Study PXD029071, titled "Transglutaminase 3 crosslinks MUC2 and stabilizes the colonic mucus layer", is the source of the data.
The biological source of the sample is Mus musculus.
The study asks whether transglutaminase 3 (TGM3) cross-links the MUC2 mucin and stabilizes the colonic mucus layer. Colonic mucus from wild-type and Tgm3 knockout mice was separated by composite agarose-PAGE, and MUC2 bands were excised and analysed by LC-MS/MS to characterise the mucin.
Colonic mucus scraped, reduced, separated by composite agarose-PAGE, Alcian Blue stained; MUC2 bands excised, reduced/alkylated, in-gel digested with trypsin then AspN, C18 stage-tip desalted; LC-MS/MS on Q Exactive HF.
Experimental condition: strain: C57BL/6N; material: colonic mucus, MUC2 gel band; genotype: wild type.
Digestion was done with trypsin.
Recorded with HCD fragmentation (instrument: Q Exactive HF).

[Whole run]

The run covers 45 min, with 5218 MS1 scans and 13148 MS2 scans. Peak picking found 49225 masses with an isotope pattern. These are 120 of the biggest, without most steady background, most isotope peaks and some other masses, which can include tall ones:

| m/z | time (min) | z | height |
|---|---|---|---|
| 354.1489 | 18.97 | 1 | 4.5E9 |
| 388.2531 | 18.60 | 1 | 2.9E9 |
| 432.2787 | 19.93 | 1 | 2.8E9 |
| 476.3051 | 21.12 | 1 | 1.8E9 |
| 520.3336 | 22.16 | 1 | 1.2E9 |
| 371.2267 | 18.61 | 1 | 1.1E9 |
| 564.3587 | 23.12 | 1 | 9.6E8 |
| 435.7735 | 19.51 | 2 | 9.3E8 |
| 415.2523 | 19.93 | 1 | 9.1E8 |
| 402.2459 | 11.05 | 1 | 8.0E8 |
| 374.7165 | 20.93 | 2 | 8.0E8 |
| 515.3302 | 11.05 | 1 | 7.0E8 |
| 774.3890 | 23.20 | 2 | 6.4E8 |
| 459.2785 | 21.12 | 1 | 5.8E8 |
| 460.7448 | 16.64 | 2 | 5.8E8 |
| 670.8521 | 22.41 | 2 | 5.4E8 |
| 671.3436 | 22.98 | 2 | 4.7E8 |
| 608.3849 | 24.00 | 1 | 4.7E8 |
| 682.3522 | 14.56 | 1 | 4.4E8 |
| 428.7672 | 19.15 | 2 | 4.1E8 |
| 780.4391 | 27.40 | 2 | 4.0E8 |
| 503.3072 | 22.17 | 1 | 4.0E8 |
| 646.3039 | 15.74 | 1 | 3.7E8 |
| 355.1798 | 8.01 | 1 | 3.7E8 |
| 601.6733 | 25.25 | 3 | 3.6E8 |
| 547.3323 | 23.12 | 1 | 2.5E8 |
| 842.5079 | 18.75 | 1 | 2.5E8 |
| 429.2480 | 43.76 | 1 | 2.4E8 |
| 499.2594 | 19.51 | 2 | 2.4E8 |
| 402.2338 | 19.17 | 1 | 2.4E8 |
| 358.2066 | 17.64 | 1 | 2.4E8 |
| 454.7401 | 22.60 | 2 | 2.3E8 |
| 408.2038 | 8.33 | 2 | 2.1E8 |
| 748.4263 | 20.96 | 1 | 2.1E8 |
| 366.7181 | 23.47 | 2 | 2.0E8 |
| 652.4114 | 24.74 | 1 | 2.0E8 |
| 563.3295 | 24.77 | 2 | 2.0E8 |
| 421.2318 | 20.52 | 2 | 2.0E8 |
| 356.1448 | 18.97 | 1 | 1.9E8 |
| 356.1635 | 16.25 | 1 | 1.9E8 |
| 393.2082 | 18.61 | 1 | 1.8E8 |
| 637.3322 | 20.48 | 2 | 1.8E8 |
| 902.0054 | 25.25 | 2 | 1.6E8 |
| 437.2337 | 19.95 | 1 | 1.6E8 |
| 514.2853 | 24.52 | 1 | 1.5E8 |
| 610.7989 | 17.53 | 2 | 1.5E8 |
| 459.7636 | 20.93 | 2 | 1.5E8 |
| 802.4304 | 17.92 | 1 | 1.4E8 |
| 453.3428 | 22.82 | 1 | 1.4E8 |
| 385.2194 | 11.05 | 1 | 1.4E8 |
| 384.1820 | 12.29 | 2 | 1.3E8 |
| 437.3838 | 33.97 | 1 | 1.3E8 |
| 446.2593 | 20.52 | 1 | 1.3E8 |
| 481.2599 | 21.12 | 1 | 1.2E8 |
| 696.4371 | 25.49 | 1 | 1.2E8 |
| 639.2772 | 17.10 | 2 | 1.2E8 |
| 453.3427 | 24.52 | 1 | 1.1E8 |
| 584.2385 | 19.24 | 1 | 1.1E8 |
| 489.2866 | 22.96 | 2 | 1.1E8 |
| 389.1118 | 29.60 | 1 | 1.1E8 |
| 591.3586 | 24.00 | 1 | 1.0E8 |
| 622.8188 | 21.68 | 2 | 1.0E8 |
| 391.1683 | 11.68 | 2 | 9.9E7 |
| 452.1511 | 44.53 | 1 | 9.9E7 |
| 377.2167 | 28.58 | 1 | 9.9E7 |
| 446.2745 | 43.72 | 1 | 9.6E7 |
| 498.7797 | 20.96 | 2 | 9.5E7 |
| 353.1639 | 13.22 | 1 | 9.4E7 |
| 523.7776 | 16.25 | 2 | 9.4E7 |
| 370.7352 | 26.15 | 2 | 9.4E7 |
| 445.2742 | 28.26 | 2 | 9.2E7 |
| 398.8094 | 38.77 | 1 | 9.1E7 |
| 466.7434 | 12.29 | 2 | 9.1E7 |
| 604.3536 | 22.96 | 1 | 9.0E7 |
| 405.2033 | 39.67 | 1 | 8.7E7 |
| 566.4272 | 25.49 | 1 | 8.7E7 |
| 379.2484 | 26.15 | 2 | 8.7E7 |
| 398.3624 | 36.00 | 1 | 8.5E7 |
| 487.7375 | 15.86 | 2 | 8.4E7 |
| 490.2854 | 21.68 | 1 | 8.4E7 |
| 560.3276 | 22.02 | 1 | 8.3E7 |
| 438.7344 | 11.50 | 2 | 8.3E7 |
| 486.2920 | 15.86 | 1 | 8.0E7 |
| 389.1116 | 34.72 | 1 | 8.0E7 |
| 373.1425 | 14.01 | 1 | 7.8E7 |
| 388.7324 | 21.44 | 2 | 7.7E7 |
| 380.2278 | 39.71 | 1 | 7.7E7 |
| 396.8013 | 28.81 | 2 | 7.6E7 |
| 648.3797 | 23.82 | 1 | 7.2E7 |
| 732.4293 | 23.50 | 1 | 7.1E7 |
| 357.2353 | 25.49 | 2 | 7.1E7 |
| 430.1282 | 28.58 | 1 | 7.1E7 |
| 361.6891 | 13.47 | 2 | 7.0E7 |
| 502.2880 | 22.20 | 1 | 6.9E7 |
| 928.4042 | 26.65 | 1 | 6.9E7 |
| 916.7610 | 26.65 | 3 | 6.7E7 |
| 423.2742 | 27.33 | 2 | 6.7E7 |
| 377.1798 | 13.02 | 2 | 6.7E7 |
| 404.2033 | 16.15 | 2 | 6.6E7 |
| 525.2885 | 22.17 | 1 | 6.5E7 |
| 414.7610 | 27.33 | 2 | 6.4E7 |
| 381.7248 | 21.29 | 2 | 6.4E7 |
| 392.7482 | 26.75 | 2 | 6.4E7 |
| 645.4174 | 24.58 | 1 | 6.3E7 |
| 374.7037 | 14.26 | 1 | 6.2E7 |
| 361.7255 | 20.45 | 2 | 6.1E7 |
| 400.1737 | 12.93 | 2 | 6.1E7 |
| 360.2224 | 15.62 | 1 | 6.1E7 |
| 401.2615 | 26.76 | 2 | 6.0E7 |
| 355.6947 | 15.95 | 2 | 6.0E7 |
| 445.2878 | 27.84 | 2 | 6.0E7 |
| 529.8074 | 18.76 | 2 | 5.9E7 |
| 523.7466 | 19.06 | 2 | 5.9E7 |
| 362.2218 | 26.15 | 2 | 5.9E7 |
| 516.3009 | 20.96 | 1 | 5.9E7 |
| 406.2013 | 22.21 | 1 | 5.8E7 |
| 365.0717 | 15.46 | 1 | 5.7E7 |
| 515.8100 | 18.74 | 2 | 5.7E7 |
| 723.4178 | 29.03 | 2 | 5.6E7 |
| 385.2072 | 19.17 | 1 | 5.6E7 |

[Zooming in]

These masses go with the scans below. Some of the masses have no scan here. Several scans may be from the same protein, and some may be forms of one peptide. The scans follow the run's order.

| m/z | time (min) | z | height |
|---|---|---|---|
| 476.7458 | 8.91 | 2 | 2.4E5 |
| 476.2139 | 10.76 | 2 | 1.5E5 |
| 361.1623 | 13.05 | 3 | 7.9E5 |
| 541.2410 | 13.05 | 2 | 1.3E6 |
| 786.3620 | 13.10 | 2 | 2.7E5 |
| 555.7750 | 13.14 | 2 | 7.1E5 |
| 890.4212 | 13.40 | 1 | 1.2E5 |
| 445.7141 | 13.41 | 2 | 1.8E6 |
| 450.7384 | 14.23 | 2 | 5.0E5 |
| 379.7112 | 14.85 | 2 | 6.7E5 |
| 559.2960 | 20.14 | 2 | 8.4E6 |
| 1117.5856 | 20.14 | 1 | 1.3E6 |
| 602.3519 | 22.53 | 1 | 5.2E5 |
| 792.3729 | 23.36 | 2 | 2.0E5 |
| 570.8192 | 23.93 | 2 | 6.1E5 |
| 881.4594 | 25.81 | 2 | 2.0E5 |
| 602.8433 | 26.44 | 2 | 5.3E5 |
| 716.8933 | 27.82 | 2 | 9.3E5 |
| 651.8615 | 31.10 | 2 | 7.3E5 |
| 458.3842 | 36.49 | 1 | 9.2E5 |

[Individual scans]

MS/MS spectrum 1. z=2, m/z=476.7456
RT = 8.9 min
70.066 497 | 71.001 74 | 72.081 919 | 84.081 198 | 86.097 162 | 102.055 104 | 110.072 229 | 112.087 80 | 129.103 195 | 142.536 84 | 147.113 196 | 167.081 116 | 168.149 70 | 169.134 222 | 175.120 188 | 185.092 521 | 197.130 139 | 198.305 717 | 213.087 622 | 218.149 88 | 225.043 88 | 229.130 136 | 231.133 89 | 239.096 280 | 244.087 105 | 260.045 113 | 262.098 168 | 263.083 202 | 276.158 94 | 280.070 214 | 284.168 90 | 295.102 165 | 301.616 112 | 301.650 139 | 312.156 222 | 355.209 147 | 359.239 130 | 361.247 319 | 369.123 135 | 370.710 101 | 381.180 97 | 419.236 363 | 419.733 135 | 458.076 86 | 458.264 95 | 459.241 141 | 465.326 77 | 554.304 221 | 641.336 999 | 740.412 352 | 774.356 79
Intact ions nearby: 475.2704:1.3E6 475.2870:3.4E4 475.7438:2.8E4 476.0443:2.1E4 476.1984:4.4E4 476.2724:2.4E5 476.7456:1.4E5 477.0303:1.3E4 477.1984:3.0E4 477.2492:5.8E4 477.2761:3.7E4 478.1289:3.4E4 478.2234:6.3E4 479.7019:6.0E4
Matches:
1) DPVSAQHAK - 0.99
Peak labels:
70.066  immonium P
72.081  immonium V
84.081  immonium K-NH3
110.072  immonium H
129.103  y1-H2O
147.113  y1
169.134  internal-PV-CO
185.092  a2
197.130  internal-PV
213.087  b2
218.149  y2
312.156  b3
355.209  y3
370.710  y7++
381.180  b4-H2O
419.236  y8++
554.304  y5
641.336  y6
740.412  y7

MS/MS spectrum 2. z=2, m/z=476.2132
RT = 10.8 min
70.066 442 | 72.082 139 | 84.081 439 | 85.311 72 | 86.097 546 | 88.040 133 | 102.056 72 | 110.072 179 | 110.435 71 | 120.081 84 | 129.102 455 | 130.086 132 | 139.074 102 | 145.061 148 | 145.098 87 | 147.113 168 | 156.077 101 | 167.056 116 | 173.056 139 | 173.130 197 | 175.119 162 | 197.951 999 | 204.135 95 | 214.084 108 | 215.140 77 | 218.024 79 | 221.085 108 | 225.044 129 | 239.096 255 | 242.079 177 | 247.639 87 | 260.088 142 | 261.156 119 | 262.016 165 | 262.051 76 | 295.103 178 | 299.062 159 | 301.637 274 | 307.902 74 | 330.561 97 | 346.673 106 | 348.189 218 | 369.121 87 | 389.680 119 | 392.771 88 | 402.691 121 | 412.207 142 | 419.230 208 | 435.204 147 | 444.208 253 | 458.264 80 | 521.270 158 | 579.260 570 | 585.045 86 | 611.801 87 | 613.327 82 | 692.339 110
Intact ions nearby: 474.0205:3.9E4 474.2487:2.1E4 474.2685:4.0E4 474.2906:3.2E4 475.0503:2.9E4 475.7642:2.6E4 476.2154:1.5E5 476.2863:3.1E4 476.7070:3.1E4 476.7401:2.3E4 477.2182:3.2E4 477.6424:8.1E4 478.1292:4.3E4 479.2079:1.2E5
Matches:
1) DGSLC(cam)ASGGK - 0.99
Peak labels:
84.081  immonium K-NH3
86.097  immonium L/I
88.040  a1
129.102  y1-H2O
130.086  y1-NH3
145.061  a2
147.113  y1
173.056  b2
204.135  y2
242.079  b3-H2O
260.088  b3
261.156  y3
346.673  y7++
348.189  y4
419.230  y5
579.260  y6
692.339  y7

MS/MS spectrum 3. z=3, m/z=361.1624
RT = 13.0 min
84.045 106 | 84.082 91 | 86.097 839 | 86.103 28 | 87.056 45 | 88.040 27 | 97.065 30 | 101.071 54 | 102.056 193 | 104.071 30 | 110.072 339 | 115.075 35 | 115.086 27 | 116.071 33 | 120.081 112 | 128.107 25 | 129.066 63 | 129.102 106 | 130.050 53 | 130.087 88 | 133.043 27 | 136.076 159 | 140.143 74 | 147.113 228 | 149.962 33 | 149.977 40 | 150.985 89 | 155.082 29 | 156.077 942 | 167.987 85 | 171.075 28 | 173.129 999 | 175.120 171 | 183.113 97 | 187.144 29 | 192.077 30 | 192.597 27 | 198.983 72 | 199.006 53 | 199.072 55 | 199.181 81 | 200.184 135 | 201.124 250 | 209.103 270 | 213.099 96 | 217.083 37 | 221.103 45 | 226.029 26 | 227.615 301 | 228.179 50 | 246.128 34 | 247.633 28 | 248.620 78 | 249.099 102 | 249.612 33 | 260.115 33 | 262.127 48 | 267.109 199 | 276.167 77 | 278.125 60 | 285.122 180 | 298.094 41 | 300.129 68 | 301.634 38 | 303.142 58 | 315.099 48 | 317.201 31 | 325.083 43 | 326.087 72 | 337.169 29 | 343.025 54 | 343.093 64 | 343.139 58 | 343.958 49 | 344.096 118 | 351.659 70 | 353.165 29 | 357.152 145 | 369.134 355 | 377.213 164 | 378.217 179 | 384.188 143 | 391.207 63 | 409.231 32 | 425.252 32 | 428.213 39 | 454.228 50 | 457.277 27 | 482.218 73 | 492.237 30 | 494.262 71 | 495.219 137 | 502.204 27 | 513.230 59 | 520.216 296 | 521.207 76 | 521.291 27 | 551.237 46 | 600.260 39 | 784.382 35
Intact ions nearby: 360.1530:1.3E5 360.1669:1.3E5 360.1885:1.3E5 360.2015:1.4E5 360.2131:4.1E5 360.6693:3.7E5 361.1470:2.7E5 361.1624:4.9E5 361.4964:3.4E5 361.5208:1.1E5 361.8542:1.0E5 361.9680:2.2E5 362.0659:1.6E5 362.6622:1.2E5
Matches:
1) AHC(cam)LSEVEH - 0.99
Peak labels:
84.045  immonium E-H2O
86.097  immonium L/I
102.056  immonium E
110.072  immonium H
133.043  immonium C(cam)
156.077  y1
192.597  y3++
209.103  b2
267.109  y2-H2O
285.122  y2
369.134  b3
384.188  y3
482.218  b4
495.219  y4-H2O
513.230  y4
551.237  b5-H2O
600.260  y5

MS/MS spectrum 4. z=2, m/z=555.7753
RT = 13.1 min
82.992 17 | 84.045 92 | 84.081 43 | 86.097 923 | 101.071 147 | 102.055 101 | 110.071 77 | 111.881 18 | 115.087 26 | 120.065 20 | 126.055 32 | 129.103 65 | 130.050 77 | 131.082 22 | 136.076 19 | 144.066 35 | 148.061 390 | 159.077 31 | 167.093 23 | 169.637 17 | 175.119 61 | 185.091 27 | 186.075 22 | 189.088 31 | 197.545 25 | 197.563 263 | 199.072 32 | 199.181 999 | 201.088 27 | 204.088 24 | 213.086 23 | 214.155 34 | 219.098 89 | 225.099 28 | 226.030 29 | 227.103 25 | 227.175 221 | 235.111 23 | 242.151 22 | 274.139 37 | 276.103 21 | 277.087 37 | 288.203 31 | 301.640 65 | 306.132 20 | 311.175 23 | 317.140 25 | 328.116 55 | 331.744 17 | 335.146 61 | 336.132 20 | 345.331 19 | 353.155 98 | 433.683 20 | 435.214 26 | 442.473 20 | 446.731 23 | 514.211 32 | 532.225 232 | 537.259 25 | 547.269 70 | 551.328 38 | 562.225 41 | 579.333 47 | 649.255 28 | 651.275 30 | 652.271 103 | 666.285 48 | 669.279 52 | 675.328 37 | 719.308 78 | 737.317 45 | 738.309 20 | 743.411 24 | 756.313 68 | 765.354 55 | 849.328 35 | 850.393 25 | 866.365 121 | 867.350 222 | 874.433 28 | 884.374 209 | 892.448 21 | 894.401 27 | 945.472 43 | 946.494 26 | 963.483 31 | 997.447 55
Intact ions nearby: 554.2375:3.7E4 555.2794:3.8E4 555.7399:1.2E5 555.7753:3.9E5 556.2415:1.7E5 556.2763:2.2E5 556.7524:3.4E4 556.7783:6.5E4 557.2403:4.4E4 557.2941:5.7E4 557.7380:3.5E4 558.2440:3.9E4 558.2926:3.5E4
Matches:
1) LIQSHPESAE - 0.99
Peak labels:
84.045  immonium E-H2O
86.097  immonium L/I
101.071  immonium Q
102.055  immonium E
110.071  immonium H
130.050  y1-H2O
131.082  internal-SA-CO
148.061  y1
159.077  internal-SA
199.181  a2
201.088  y2-H2O
214.155  internal-IQ-CO
219.098  y2
225.099  internal-SH
227.103  internal-PE
227.175  b2
242.151  internal-IQ
306.132  y3
335.146  y6++
353.155  internal-QSH
433.683  y8-H2O++
446.731  b8++
514.211  y5-H2O
532.225  y5
547.269  precursor-NH3++
551.328  a5
579.333  b5
651.275  y6-H2O
669.279  y6
738.309  y7-H2O
756.313  y7
866.365  y8-H2O
867.350  y8-NH3
874.433  b8-H2O
884.374  y8
892.448  b8
945.472  b9-H2O
963.483  b9
997.447  y9

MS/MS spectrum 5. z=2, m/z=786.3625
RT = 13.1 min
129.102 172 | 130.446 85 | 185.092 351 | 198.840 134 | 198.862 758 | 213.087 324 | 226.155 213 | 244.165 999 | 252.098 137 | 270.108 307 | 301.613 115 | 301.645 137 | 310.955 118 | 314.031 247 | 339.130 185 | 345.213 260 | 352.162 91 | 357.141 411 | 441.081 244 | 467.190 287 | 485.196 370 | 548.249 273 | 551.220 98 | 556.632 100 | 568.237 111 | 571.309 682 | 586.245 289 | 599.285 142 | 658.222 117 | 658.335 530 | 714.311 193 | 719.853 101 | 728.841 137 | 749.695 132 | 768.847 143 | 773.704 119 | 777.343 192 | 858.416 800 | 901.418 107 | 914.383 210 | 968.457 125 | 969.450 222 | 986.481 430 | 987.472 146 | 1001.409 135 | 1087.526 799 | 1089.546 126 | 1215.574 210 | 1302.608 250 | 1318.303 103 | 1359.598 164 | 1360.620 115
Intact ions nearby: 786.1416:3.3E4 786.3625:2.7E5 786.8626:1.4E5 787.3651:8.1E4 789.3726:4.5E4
Matches:
1) DPGSQTQAESPETPK - 0.99
Peak labels:
129.102  y1-H2O
185.092  a2
213.087  b2
226.155  y2-H2O
244.165  y2
252.098  b3-H2O
270.108  b3
339.130  b4-H2O
345.213  y3
357.141  b4
467.190  b5-H2O
485.196  b5
568.237  b6-H2O
571.309  y5
586.245  b6
599.285  y11-H2O++
658.335  y6
714.311  b7
719.853  y14-H2O++
728.841  y14++
777.343  precursor-H2O++
858.416  y8
914.383  b9
968.457  y9-H2O
969.450  y9-NH3
986.481  y9
1001.409  b10
1087.526  y10
1215.574  y11
1302.608  y12

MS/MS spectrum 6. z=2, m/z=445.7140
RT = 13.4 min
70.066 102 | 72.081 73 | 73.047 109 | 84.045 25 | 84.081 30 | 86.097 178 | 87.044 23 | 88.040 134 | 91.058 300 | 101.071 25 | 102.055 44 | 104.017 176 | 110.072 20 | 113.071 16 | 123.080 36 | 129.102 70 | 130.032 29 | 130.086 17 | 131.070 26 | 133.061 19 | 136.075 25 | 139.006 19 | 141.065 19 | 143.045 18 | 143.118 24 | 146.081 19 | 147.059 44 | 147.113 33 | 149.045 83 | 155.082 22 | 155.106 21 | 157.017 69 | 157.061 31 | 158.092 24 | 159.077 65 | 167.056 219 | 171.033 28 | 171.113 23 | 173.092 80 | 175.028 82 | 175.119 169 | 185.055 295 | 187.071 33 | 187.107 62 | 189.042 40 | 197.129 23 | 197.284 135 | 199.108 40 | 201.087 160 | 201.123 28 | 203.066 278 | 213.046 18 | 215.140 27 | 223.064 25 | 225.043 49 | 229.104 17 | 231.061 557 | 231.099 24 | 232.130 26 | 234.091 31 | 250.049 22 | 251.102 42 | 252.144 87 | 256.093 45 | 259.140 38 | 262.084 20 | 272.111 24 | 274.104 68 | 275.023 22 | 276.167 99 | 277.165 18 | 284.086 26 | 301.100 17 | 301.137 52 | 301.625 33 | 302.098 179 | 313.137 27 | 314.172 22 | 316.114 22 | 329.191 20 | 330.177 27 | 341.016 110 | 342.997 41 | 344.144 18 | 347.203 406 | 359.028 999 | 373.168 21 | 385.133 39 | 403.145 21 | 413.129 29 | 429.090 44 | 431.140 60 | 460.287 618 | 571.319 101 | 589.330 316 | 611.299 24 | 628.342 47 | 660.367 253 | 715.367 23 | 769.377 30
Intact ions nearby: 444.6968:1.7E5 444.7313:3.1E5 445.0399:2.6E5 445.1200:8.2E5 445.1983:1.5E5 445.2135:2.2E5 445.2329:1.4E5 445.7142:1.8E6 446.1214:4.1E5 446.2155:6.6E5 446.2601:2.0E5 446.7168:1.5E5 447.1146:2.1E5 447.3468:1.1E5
Matches:
1) DDAELATR - 0.99
Peak labels:
84.045  immonium E-H2O
86.097  immonium L/I
88.040  a1
102.055  immonium E
155.082  internal-AT-H2O
158.092  y1-NH3
159.077  internal-DA-CO
173.092  internal-AT
175.119  y1
187.071  internal-DA
201.087  internal-AE
203.066  a2
231.061  b2
259.140  y2-NH3
274.104  a3
276.167  y2
284.086  b3-H2O
302.098  b3
314.172  internal-AEL
316.114  internal-DAE
329.191  y3-H2O
330.177  y3-NH3
347.203  y3
403.145  a4
413.129  b4-H2O
431.140  b4
460.287  y4
571.319  y5-H2O
589.330  y5
660.367  y6

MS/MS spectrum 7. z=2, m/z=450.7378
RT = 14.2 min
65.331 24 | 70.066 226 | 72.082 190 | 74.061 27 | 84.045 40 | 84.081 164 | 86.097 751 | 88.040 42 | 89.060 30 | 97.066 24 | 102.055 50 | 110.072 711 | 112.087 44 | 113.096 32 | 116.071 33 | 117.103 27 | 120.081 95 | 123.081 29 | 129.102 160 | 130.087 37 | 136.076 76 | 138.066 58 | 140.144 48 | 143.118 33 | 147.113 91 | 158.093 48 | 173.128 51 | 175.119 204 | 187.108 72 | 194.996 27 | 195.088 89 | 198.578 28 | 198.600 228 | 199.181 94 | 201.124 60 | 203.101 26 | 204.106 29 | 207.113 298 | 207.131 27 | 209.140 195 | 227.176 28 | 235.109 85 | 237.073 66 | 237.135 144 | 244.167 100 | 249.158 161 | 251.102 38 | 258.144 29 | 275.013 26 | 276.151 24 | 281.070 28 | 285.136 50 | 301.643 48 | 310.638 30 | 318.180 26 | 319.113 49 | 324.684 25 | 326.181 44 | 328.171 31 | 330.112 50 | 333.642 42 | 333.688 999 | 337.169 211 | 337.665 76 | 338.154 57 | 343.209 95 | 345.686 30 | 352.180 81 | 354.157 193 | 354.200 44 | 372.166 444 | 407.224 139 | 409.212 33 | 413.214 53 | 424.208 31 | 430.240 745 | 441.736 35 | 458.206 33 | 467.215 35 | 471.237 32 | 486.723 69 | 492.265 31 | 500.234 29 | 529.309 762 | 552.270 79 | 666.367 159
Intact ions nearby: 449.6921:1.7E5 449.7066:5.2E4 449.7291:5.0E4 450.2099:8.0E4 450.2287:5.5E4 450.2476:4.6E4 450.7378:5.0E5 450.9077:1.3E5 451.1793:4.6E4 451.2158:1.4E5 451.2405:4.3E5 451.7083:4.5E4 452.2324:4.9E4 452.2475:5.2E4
Matches:
1) SFHVSPAR - 0.99
Peak labels:
70.066  immonium P
72.082  immonium V
110.072  immonium H
112.087  immonium R-NH3
120.081  immonium F
158.093  y1-NH3
175.119  y1
187.108  internal-VS
207.113  a2
209.140  internal-HV-CO
235.109  b2
237.135  internal-HV
285.136  internal-FH
324.684  y6-H2O++
326.181  y3-NH3
333.688  y6++
343.209  y3
354.157  b3-H2O
372.166  b3
407.224  y7++
413.214  y4-NH3
430.240  y4
441.736  precursor-H2O++
471.237  b4
529.309  y5
666.367  y6

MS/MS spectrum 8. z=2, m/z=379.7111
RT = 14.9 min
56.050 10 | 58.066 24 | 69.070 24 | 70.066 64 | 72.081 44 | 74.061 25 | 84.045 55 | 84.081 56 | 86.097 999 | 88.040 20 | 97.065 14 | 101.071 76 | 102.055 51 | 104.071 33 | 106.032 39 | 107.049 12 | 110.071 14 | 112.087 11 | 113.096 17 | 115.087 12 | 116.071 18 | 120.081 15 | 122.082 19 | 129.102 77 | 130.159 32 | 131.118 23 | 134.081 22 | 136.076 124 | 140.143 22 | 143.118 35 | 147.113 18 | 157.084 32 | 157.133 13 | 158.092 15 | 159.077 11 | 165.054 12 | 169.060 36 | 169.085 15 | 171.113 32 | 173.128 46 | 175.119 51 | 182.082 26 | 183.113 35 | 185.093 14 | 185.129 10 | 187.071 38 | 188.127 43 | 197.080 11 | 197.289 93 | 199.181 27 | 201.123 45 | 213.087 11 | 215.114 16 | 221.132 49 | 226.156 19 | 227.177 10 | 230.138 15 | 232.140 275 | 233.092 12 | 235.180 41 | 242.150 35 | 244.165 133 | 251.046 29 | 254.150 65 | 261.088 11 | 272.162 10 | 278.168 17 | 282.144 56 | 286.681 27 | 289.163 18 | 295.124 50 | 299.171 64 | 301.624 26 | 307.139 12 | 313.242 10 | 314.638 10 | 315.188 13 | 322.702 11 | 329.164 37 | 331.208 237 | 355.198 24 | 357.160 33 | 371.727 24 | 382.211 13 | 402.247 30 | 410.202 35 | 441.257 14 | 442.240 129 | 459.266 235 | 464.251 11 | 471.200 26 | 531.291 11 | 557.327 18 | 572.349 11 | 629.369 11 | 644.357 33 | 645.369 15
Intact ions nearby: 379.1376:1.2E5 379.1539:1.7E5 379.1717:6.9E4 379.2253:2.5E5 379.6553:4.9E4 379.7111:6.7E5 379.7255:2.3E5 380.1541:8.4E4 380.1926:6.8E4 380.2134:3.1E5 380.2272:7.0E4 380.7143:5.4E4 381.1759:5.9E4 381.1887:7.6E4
Matches:
1) EGLQVGR - 0.98
Peak labels:
72.081  immonium V
84.045  immonium E-H2O
86.097  immonium L/I
101.071  immonium Q
102.055  a1
112.087  immonium R-NH3
143.118  internal-GL-CO
158.092  y1-NH3
159.077  a2
169.060  b2-H2O
171.113  internal-GL
175.119  y1
187.071  b2
215.114  y2-NH3
230.138  y4++
232.140  y2
242.150  internal-LQ
272.162  a3
278.168  y5-NH3++
282.144  b3-H2O
286.681  y5++
299.171  internal-GLQ
315.188  y6++
331.208  y3
410.202  b4-H2O
441.257  y4-H2O
442.240  y4-NH3
459.266  y4
572.349  y5
629.369  y6

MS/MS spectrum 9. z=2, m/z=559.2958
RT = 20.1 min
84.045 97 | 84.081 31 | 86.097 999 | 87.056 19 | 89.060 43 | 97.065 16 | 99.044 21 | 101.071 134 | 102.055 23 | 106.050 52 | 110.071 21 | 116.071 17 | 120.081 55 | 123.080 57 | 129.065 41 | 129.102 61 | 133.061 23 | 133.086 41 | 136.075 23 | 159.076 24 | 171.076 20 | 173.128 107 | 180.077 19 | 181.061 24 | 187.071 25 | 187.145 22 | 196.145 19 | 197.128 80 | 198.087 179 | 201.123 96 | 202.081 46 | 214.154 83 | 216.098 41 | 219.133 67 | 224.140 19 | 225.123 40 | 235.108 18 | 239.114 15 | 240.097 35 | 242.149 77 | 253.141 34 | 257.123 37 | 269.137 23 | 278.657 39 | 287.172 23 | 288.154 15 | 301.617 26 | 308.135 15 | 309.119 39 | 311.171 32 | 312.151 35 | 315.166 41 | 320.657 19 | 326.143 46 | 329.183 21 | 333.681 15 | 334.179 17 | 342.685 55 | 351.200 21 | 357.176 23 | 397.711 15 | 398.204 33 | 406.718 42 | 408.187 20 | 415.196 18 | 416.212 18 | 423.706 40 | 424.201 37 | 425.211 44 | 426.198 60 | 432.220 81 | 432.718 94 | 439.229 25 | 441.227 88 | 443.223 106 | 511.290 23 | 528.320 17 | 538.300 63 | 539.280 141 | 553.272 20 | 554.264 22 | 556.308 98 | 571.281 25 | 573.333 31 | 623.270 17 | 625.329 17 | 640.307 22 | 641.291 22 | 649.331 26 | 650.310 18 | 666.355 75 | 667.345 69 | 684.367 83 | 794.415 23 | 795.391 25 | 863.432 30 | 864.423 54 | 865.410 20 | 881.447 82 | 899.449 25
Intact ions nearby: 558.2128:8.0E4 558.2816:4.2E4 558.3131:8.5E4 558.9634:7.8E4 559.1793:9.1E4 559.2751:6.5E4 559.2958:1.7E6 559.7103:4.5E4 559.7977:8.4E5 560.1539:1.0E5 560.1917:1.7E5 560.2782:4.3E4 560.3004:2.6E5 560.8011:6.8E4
Matches:
1) QISNLQQSIS - 0.99
Peak labels:
84.045  immonium Q-NH3
86.097  immonium L/I
87.056  immonium N
101.071  a1
106.050  y1
198.087  internal-QS-H2O
201.123  y2-H2O
202.081  internal-SN
214.154  a2
216.098  internal-QS
219.133  y2
224.140  b2-H2O
225.123  b2-NH3
242.149  b2
257.123  internal-QQ
288.154  y3-H2O
311.171  b3-H2O
312.151  b3-NH3
315.166  internal-ISN
329.183  b3
416.212  y4-H2O
425.211  b4-H2O
426.198  b4-NH3
443.223  b4
538.300  b5-H2O
539.280  b5-NH3
556.308  b5
666.355  b6-H2O
667.345  b6-NH3
684.367  b6
794.415  b7-H2O
795.391  b7-NH3
881.447  b8-H2O
899.449  b8

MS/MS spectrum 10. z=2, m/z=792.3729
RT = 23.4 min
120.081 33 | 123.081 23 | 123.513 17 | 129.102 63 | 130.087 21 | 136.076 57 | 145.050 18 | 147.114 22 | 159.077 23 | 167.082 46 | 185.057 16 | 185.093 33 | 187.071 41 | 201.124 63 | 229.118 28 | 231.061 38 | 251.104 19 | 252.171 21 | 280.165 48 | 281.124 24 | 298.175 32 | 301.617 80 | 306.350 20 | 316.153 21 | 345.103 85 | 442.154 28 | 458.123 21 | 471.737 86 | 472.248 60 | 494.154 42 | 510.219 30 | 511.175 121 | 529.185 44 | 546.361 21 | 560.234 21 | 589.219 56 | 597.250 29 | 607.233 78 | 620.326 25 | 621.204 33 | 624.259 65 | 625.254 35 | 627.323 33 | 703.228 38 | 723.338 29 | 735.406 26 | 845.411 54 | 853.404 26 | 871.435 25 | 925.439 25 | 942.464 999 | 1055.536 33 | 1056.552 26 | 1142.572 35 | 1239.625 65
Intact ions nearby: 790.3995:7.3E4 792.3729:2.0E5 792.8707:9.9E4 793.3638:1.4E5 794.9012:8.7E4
Matches:
1) DDNPSLPPFERPEA - 0.99
Peak labels:
120.081  immonium F
167.082  internal-PS-H2O
185.093  internal-PS
201.124  internal-SL
231.061  b2
280.165  internal-PSL-H2O
298.175  internal-PSL
316.153  y3
345.103  b3
442.154  b4
471.737  y8++
472.248  y4
511.175  b5-H2O
529.185  b5
620.326  y11++
624.259  b6-H2O
625.254  b6-NH3
627.323  internal-PPFER
845.411  y7
925.439  y8-NH3
942.464  y8
1055.536  y9
1142.572  y10
1239.625  y11

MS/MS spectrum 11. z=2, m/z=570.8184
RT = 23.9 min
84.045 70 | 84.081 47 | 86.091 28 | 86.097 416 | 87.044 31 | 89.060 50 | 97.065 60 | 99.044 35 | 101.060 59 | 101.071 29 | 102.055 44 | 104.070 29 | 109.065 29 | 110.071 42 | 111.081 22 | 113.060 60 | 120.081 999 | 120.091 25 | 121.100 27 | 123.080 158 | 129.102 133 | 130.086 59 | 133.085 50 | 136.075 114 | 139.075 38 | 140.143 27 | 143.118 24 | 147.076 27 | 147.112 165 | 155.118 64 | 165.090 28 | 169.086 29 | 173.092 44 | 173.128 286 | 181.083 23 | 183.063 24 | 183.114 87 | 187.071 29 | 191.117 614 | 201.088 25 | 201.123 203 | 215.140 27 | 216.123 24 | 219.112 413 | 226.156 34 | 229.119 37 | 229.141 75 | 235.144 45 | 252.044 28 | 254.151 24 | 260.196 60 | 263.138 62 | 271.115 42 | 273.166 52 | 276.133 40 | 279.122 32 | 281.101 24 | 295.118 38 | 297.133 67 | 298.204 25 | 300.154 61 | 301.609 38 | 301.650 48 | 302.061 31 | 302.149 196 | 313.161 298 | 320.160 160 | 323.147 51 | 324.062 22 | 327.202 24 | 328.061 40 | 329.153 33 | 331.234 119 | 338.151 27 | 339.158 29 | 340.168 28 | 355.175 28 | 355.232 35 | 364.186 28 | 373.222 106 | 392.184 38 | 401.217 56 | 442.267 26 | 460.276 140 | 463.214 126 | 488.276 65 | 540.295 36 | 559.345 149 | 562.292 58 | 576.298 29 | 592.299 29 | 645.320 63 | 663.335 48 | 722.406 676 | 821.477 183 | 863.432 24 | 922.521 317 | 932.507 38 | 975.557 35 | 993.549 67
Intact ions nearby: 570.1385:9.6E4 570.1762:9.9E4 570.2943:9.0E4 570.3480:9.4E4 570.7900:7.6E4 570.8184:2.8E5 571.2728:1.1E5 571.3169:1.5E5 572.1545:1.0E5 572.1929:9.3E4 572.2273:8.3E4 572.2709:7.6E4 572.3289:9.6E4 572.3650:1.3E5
Matches:
1) FATVYVEAIK - 0.99
Peak labels:
84.045  immonium E-H2O
84.081  immonium K-NH3
86.097  immonium L/I
102.055  immonium E
120.081  immonium F
129.102  y1-H2O
130.086  y1-NH3
136.075  immonium Y
147.112  y1
173.092  internal-AT
173.128  internal-TV-CO
183.114  internal-TV-H2O
191.117  a2
201.088  internal-EA
201.123  internal-TV
219.112  b2
229.119  internal-VE
235.144  internal-VY-CO
260.196  y2
263.138  internal-VY
300.154  internal-VEA
302.149  b3-H2O
320.160  b3
331.234  y3
364.186  internal-TVY
392.184  internal-YVE
401.217  b4-H2O
442.267  y4-H2O
460.276  y4
488.276  y9-H2O++
559.345  y5
722.406  y6
821.477  y7
863.432  b8-H2O
922.521  y8
975.557  y9-H2O

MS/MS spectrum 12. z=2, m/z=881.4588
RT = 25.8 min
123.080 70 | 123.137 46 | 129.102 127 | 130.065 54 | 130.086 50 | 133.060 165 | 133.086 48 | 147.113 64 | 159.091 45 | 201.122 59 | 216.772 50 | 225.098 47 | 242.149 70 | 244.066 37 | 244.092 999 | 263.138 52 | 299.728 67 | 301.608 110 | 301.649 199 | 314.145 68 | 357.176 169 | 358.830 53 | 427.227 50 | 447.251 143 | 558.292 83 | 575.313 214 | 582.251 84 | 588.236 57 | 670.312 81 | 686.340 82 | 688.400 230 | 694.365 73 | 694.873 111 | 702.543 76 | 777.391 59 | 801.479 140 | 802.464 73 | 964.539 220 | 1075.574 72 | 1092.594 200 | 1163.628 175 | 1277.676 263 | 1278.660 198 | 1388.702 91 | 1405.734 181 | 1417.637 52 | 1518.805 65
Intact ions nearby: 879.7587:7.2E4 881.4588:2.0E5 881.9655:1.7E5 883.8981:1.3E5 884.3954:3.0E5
Matches:
1) DQIQNAQYLLQNSVK - 0.99
Peak labels:
129.102  y1-H2O
130.086  y1-NH3
147.113  y1
242.149  internal-QI
244.092  b2
314.145  internal-QNA
357.176  b3
427.227  internal-IQNA
447.251  y4
558.292  y5-NH3
575.313  y5
582.251  b5-NH3
670.312  b6
688.400  y6
694.365  y12-H2O++
694.873  y12-NH3++
801.479  y7
964.539  y8
1075.574  y9-NH3
1092.594  y9
1163.628  y10
1277.676  y11
1388.702  y12-NH3
1405.734  y12
1518.805  y13

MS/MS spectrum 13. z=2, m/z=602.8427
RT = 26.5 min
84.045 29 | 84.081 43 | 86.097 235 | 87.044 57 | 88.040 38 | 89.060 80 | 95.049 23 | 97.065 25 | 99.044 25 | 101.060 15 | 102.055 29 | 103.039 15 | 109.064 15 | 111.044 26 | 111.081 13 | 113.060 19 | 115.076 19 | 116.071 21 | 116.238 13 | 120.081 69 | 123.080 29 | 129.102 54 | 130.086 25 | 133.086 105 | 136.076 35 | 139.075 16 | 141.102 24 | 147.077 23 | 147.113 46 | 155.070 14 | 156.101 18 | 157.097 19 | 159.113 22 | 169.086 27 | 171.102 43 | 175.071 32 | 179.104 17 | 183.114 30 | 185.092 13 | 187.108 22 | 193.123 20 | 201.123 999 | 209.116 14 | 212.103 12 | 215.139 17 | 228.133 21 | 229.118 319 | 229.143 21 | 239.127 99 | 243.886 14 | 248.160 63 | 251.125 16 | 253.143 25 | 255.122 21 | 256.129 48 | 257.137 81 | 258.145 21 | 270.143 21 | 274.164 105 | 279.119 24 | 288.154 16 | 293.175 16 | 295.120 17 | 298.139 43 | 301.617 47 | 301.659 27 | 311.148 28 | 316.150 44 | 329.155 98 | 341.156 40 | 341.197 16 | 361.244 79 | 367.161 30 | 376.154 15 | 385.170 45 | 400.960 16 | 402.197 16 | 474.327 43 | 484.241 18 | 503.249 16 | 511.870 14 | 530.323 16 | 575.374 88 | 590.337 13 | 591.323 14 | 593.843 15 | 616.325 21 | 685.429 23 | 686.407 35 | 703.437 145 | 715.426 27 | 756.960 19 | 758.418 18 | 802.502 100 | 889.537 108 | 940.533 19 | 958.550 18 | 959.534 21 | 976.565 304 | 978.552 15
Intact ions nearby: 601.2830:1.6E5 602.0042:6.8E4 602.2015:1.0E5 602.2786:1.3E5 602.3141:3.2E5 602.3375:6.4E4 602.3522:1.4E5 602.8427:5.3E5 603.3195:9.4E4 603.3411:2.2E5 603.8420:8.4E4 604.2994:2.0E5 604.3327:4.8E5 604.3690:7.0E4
Matches:
1) DLSSVQTLLTK - 0.99
Peak labels:
84.045  immonium Q-NH3
84.081  immonium K-NH3
86.097  immonium L/I
88.040  a1
129.102  y1-H2O
130.086  y1-NH3
147.077  internal-SS-CO
147.113  y1
159.113  internal-SV-CO
175.071  internal-SS
187.108  internal-SV
201.123  a2
215.139  internal-TL
228.133  internal-VQ
229.118  b2
248.160  y2
288.154  a3
298.139  b3-H2O
316.150  b3
361.244  y3
385.170  b4-H2O
402.197  internal-SSVQ
474.327  y4
484.241  b5-H2O
575.374  y5
685.429  y6-H2O
686.407  y6-NH3
703.437  y6
802.502  y7
889.537  y8
958.550  y9-H2O
959.534  y9-NH3
976.565  y9

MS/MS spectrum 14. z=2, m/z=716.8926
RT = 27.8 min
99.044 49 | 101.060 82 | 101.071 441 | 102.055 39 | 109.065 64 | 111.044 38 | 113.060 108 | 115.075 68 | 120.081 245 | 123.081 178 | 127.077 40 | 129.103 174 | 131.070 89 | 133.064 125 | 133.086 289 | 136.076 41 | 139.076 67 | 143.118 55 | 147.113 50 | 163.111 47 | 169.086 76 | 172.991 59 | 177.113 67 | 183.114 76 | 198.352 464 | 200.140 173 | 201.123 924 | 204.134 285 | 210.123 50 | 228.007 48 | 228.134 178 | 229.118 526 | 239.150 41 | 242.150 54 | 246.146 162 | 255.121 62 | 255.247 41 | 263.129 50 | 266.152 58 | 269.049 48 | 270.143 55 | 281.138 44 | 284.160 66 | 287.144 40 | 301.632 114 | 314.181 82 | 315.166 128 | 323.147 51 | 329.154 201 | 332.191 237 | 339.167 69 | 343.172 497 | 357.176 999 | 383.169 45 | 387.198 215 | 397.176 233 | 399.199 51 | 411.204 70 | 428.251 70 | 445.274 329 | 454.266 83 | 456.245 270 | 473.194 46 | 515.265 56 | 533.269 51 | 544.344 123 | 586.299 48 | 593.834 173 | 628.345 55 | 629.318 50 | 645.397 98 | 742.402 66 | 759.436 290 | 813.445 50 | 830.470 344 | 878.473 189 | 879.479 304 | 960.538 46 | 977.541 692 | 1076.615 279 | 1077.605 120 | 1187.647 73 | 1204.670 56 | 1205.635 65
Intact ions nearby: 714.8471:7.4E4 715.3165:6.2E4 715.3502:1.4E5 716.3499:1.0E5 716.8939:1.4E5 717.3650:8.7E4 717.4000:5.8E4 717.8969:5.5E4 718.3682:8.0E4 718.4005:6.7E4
Matches:
1) DIQVFANTVLQGK - 0.99
Peak labels:
101.071  immonium Q
120.081  immonium F
129.103  y1-H2O
147.113  y1
200.140  internal-QV-CO
201.123  a2
204.134  y2
228.134  internal-QV
229.118  b2
242.150  internal-IQ
314.181  y3-H2O
315.166  y3-NH3
332.191  y3
339.167  b3-H2O
357.176  b3
428.251  y4-NH3
445.274  y4
456.245  b4
544.344  y5
593.834  y11-H2O++
645.397  y6
742.402  y7-NH3
759.436  y7
813.445  y8-NH3
830.470  y8
977.541  y9
1076.615  y10
1187.647  y11-NH3
1204.670  y11

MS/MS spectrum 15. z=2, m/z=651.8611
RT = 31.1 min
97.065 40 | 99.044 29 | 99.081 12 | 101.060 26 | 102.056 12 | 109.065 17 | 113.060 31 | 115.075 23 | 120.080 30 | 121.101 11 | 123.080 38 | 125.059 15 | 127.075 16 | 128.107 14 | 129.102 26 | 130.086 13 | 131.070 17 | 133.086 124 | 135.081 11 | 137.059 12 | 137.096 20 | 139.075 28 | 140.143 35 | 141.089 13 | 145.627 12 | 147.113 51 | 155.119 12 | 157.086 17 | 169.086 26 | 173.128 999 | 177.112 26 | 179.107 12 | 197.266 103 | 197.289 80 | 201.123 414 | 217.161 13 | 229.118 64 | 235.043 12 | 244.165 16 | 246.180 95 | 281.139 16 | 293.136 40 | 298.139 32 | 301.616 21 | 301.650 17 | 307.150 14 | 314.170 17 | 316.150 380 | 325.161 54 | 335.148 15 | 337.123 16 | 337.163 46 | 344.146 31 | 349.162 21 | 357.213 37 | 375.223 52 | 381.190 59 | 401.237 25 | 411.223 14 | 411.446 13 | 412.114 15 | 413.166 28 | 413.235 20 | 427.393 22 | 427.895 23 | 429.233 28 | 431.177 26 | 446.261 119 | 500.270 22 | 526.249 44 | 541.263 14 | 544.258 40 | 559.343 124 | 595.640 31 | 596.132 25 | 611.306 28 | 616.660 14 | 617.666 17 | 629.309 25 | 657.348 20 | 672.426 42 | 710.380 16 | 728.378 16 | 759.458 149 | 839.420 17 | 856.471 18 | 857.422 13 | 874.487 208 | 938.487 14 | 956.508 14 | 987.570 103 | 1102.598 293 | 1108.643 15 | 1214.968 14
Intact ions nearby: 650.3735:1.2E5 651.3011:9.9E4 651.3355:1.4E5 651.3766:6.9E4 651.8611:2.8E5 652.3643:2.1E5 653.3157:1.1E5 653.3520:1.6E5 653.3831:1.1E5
Matches:
1) SLDLDSIIAEVK - 0.99
Peak labels:
102.056  immonium E
129.102  y1-H2O
130.086  y1-NH3
147.113  y1
173.128  a2
201.123  b2
229.118  internal-LD
246.180  y2
298.139  b3-H2O
314.170  internal-IAE
316.150  b3
344.146  internal-DLD
357.213  y3-H2O
375.223  y3
401.237  a4
411.223  b4-H2O
413.235  internal-IAEV
429.233  b4
431.177  internal-DLDS
446.261  y4
526.249  b5-H2O
544.258  b5
559.343  y5
672.426  y6
759.458  y7
856.471  y8-H2O
874.487  y8
987.570  y9
1102.598  y10

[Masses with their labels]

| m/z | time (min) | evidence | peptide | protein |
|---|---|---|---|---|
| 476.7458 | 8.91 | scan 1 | DPVSAQHAK | Ptbp1 |
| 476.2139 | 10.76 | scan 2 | DGSLC(cam)ASGGK | Rack1 |
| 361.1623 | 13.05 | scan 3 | AHC(cam)LSEVEH | Alb |
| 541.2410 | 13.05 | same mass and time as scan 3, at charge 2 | AHC(cam)LSEVEH | Alb |
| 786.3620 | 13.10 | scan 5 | DPGSQTQAESPETPK | Misp |
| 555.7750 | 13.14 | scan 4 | LIQSHPESAE | Sptan1 |
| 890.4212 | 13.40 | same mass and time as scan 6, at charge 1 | DDAELATR | Jup (or a close relative) |
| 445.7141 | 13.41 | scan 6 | DDAELATR | Jup (or a close relative) |
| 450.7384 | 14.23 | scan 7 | SFHVSPAR | Misp |
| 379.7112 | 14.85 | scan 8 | EGLQVGR | Misp |
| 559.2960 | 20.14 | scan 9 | QISNLQQSIS | KRT1 of Homo sapiens (or a close relative), a contaminant |
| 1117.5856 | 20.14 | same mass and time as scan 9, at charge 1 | QISNLQQSIS | KRT1 of Homo sapiens (or a close relative), a contaminant |
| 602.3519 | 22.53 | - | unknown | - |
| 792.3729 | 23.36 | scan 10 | DDNPSLPPFERPEA | Alb |
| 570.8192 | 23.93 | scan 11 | FATVYVEAIK | APOA1 of Bos taurus, a contaminant |
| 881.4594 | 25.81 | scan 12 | DQIQNAQYLLQNSVK | Hnrnpk |
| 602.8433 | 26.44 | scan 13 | DLSSVQTLLTK | Sptan1 |
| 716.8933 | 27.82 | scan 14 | DIQVFANTVLQGK | Sval1 |
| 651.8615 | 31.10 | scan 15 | SLDLDSIIAEVK | KRT1 of Homo sapiens (or a close relative), a contaminant |
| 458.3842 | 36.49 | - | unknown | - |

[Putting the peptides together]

- Scans 3 and 10: 2 peptides of Albumin (Alb, P07724). These scans cover residues 131-144 and 311-319 of its 608 residues.
- Scans 4 and 13: 2 peptides of Spectrin alpha chain, non-erythrocytic 1 (Sptan1, P16546). These scans cover residues 1299-1308 and 2007-2017 of its 2472 residues.
- Scans 5, 7 and 8: 3 peptides of Mitotic interactor and substrate of PLK1 (Misp, Q9D279). These scans cover residues 230-237, 244-258 and 338-344 of its 648 residues.
- Scans 9 and 15: 2 peptides of Keratin, type II cytoskeletal 1 (KRT1, P04264, Homo sapiens), a common contaminant. These scans cover residues 344-355 and 418-427 of its 644 residues. 1 of the peptides could also come from a close relative.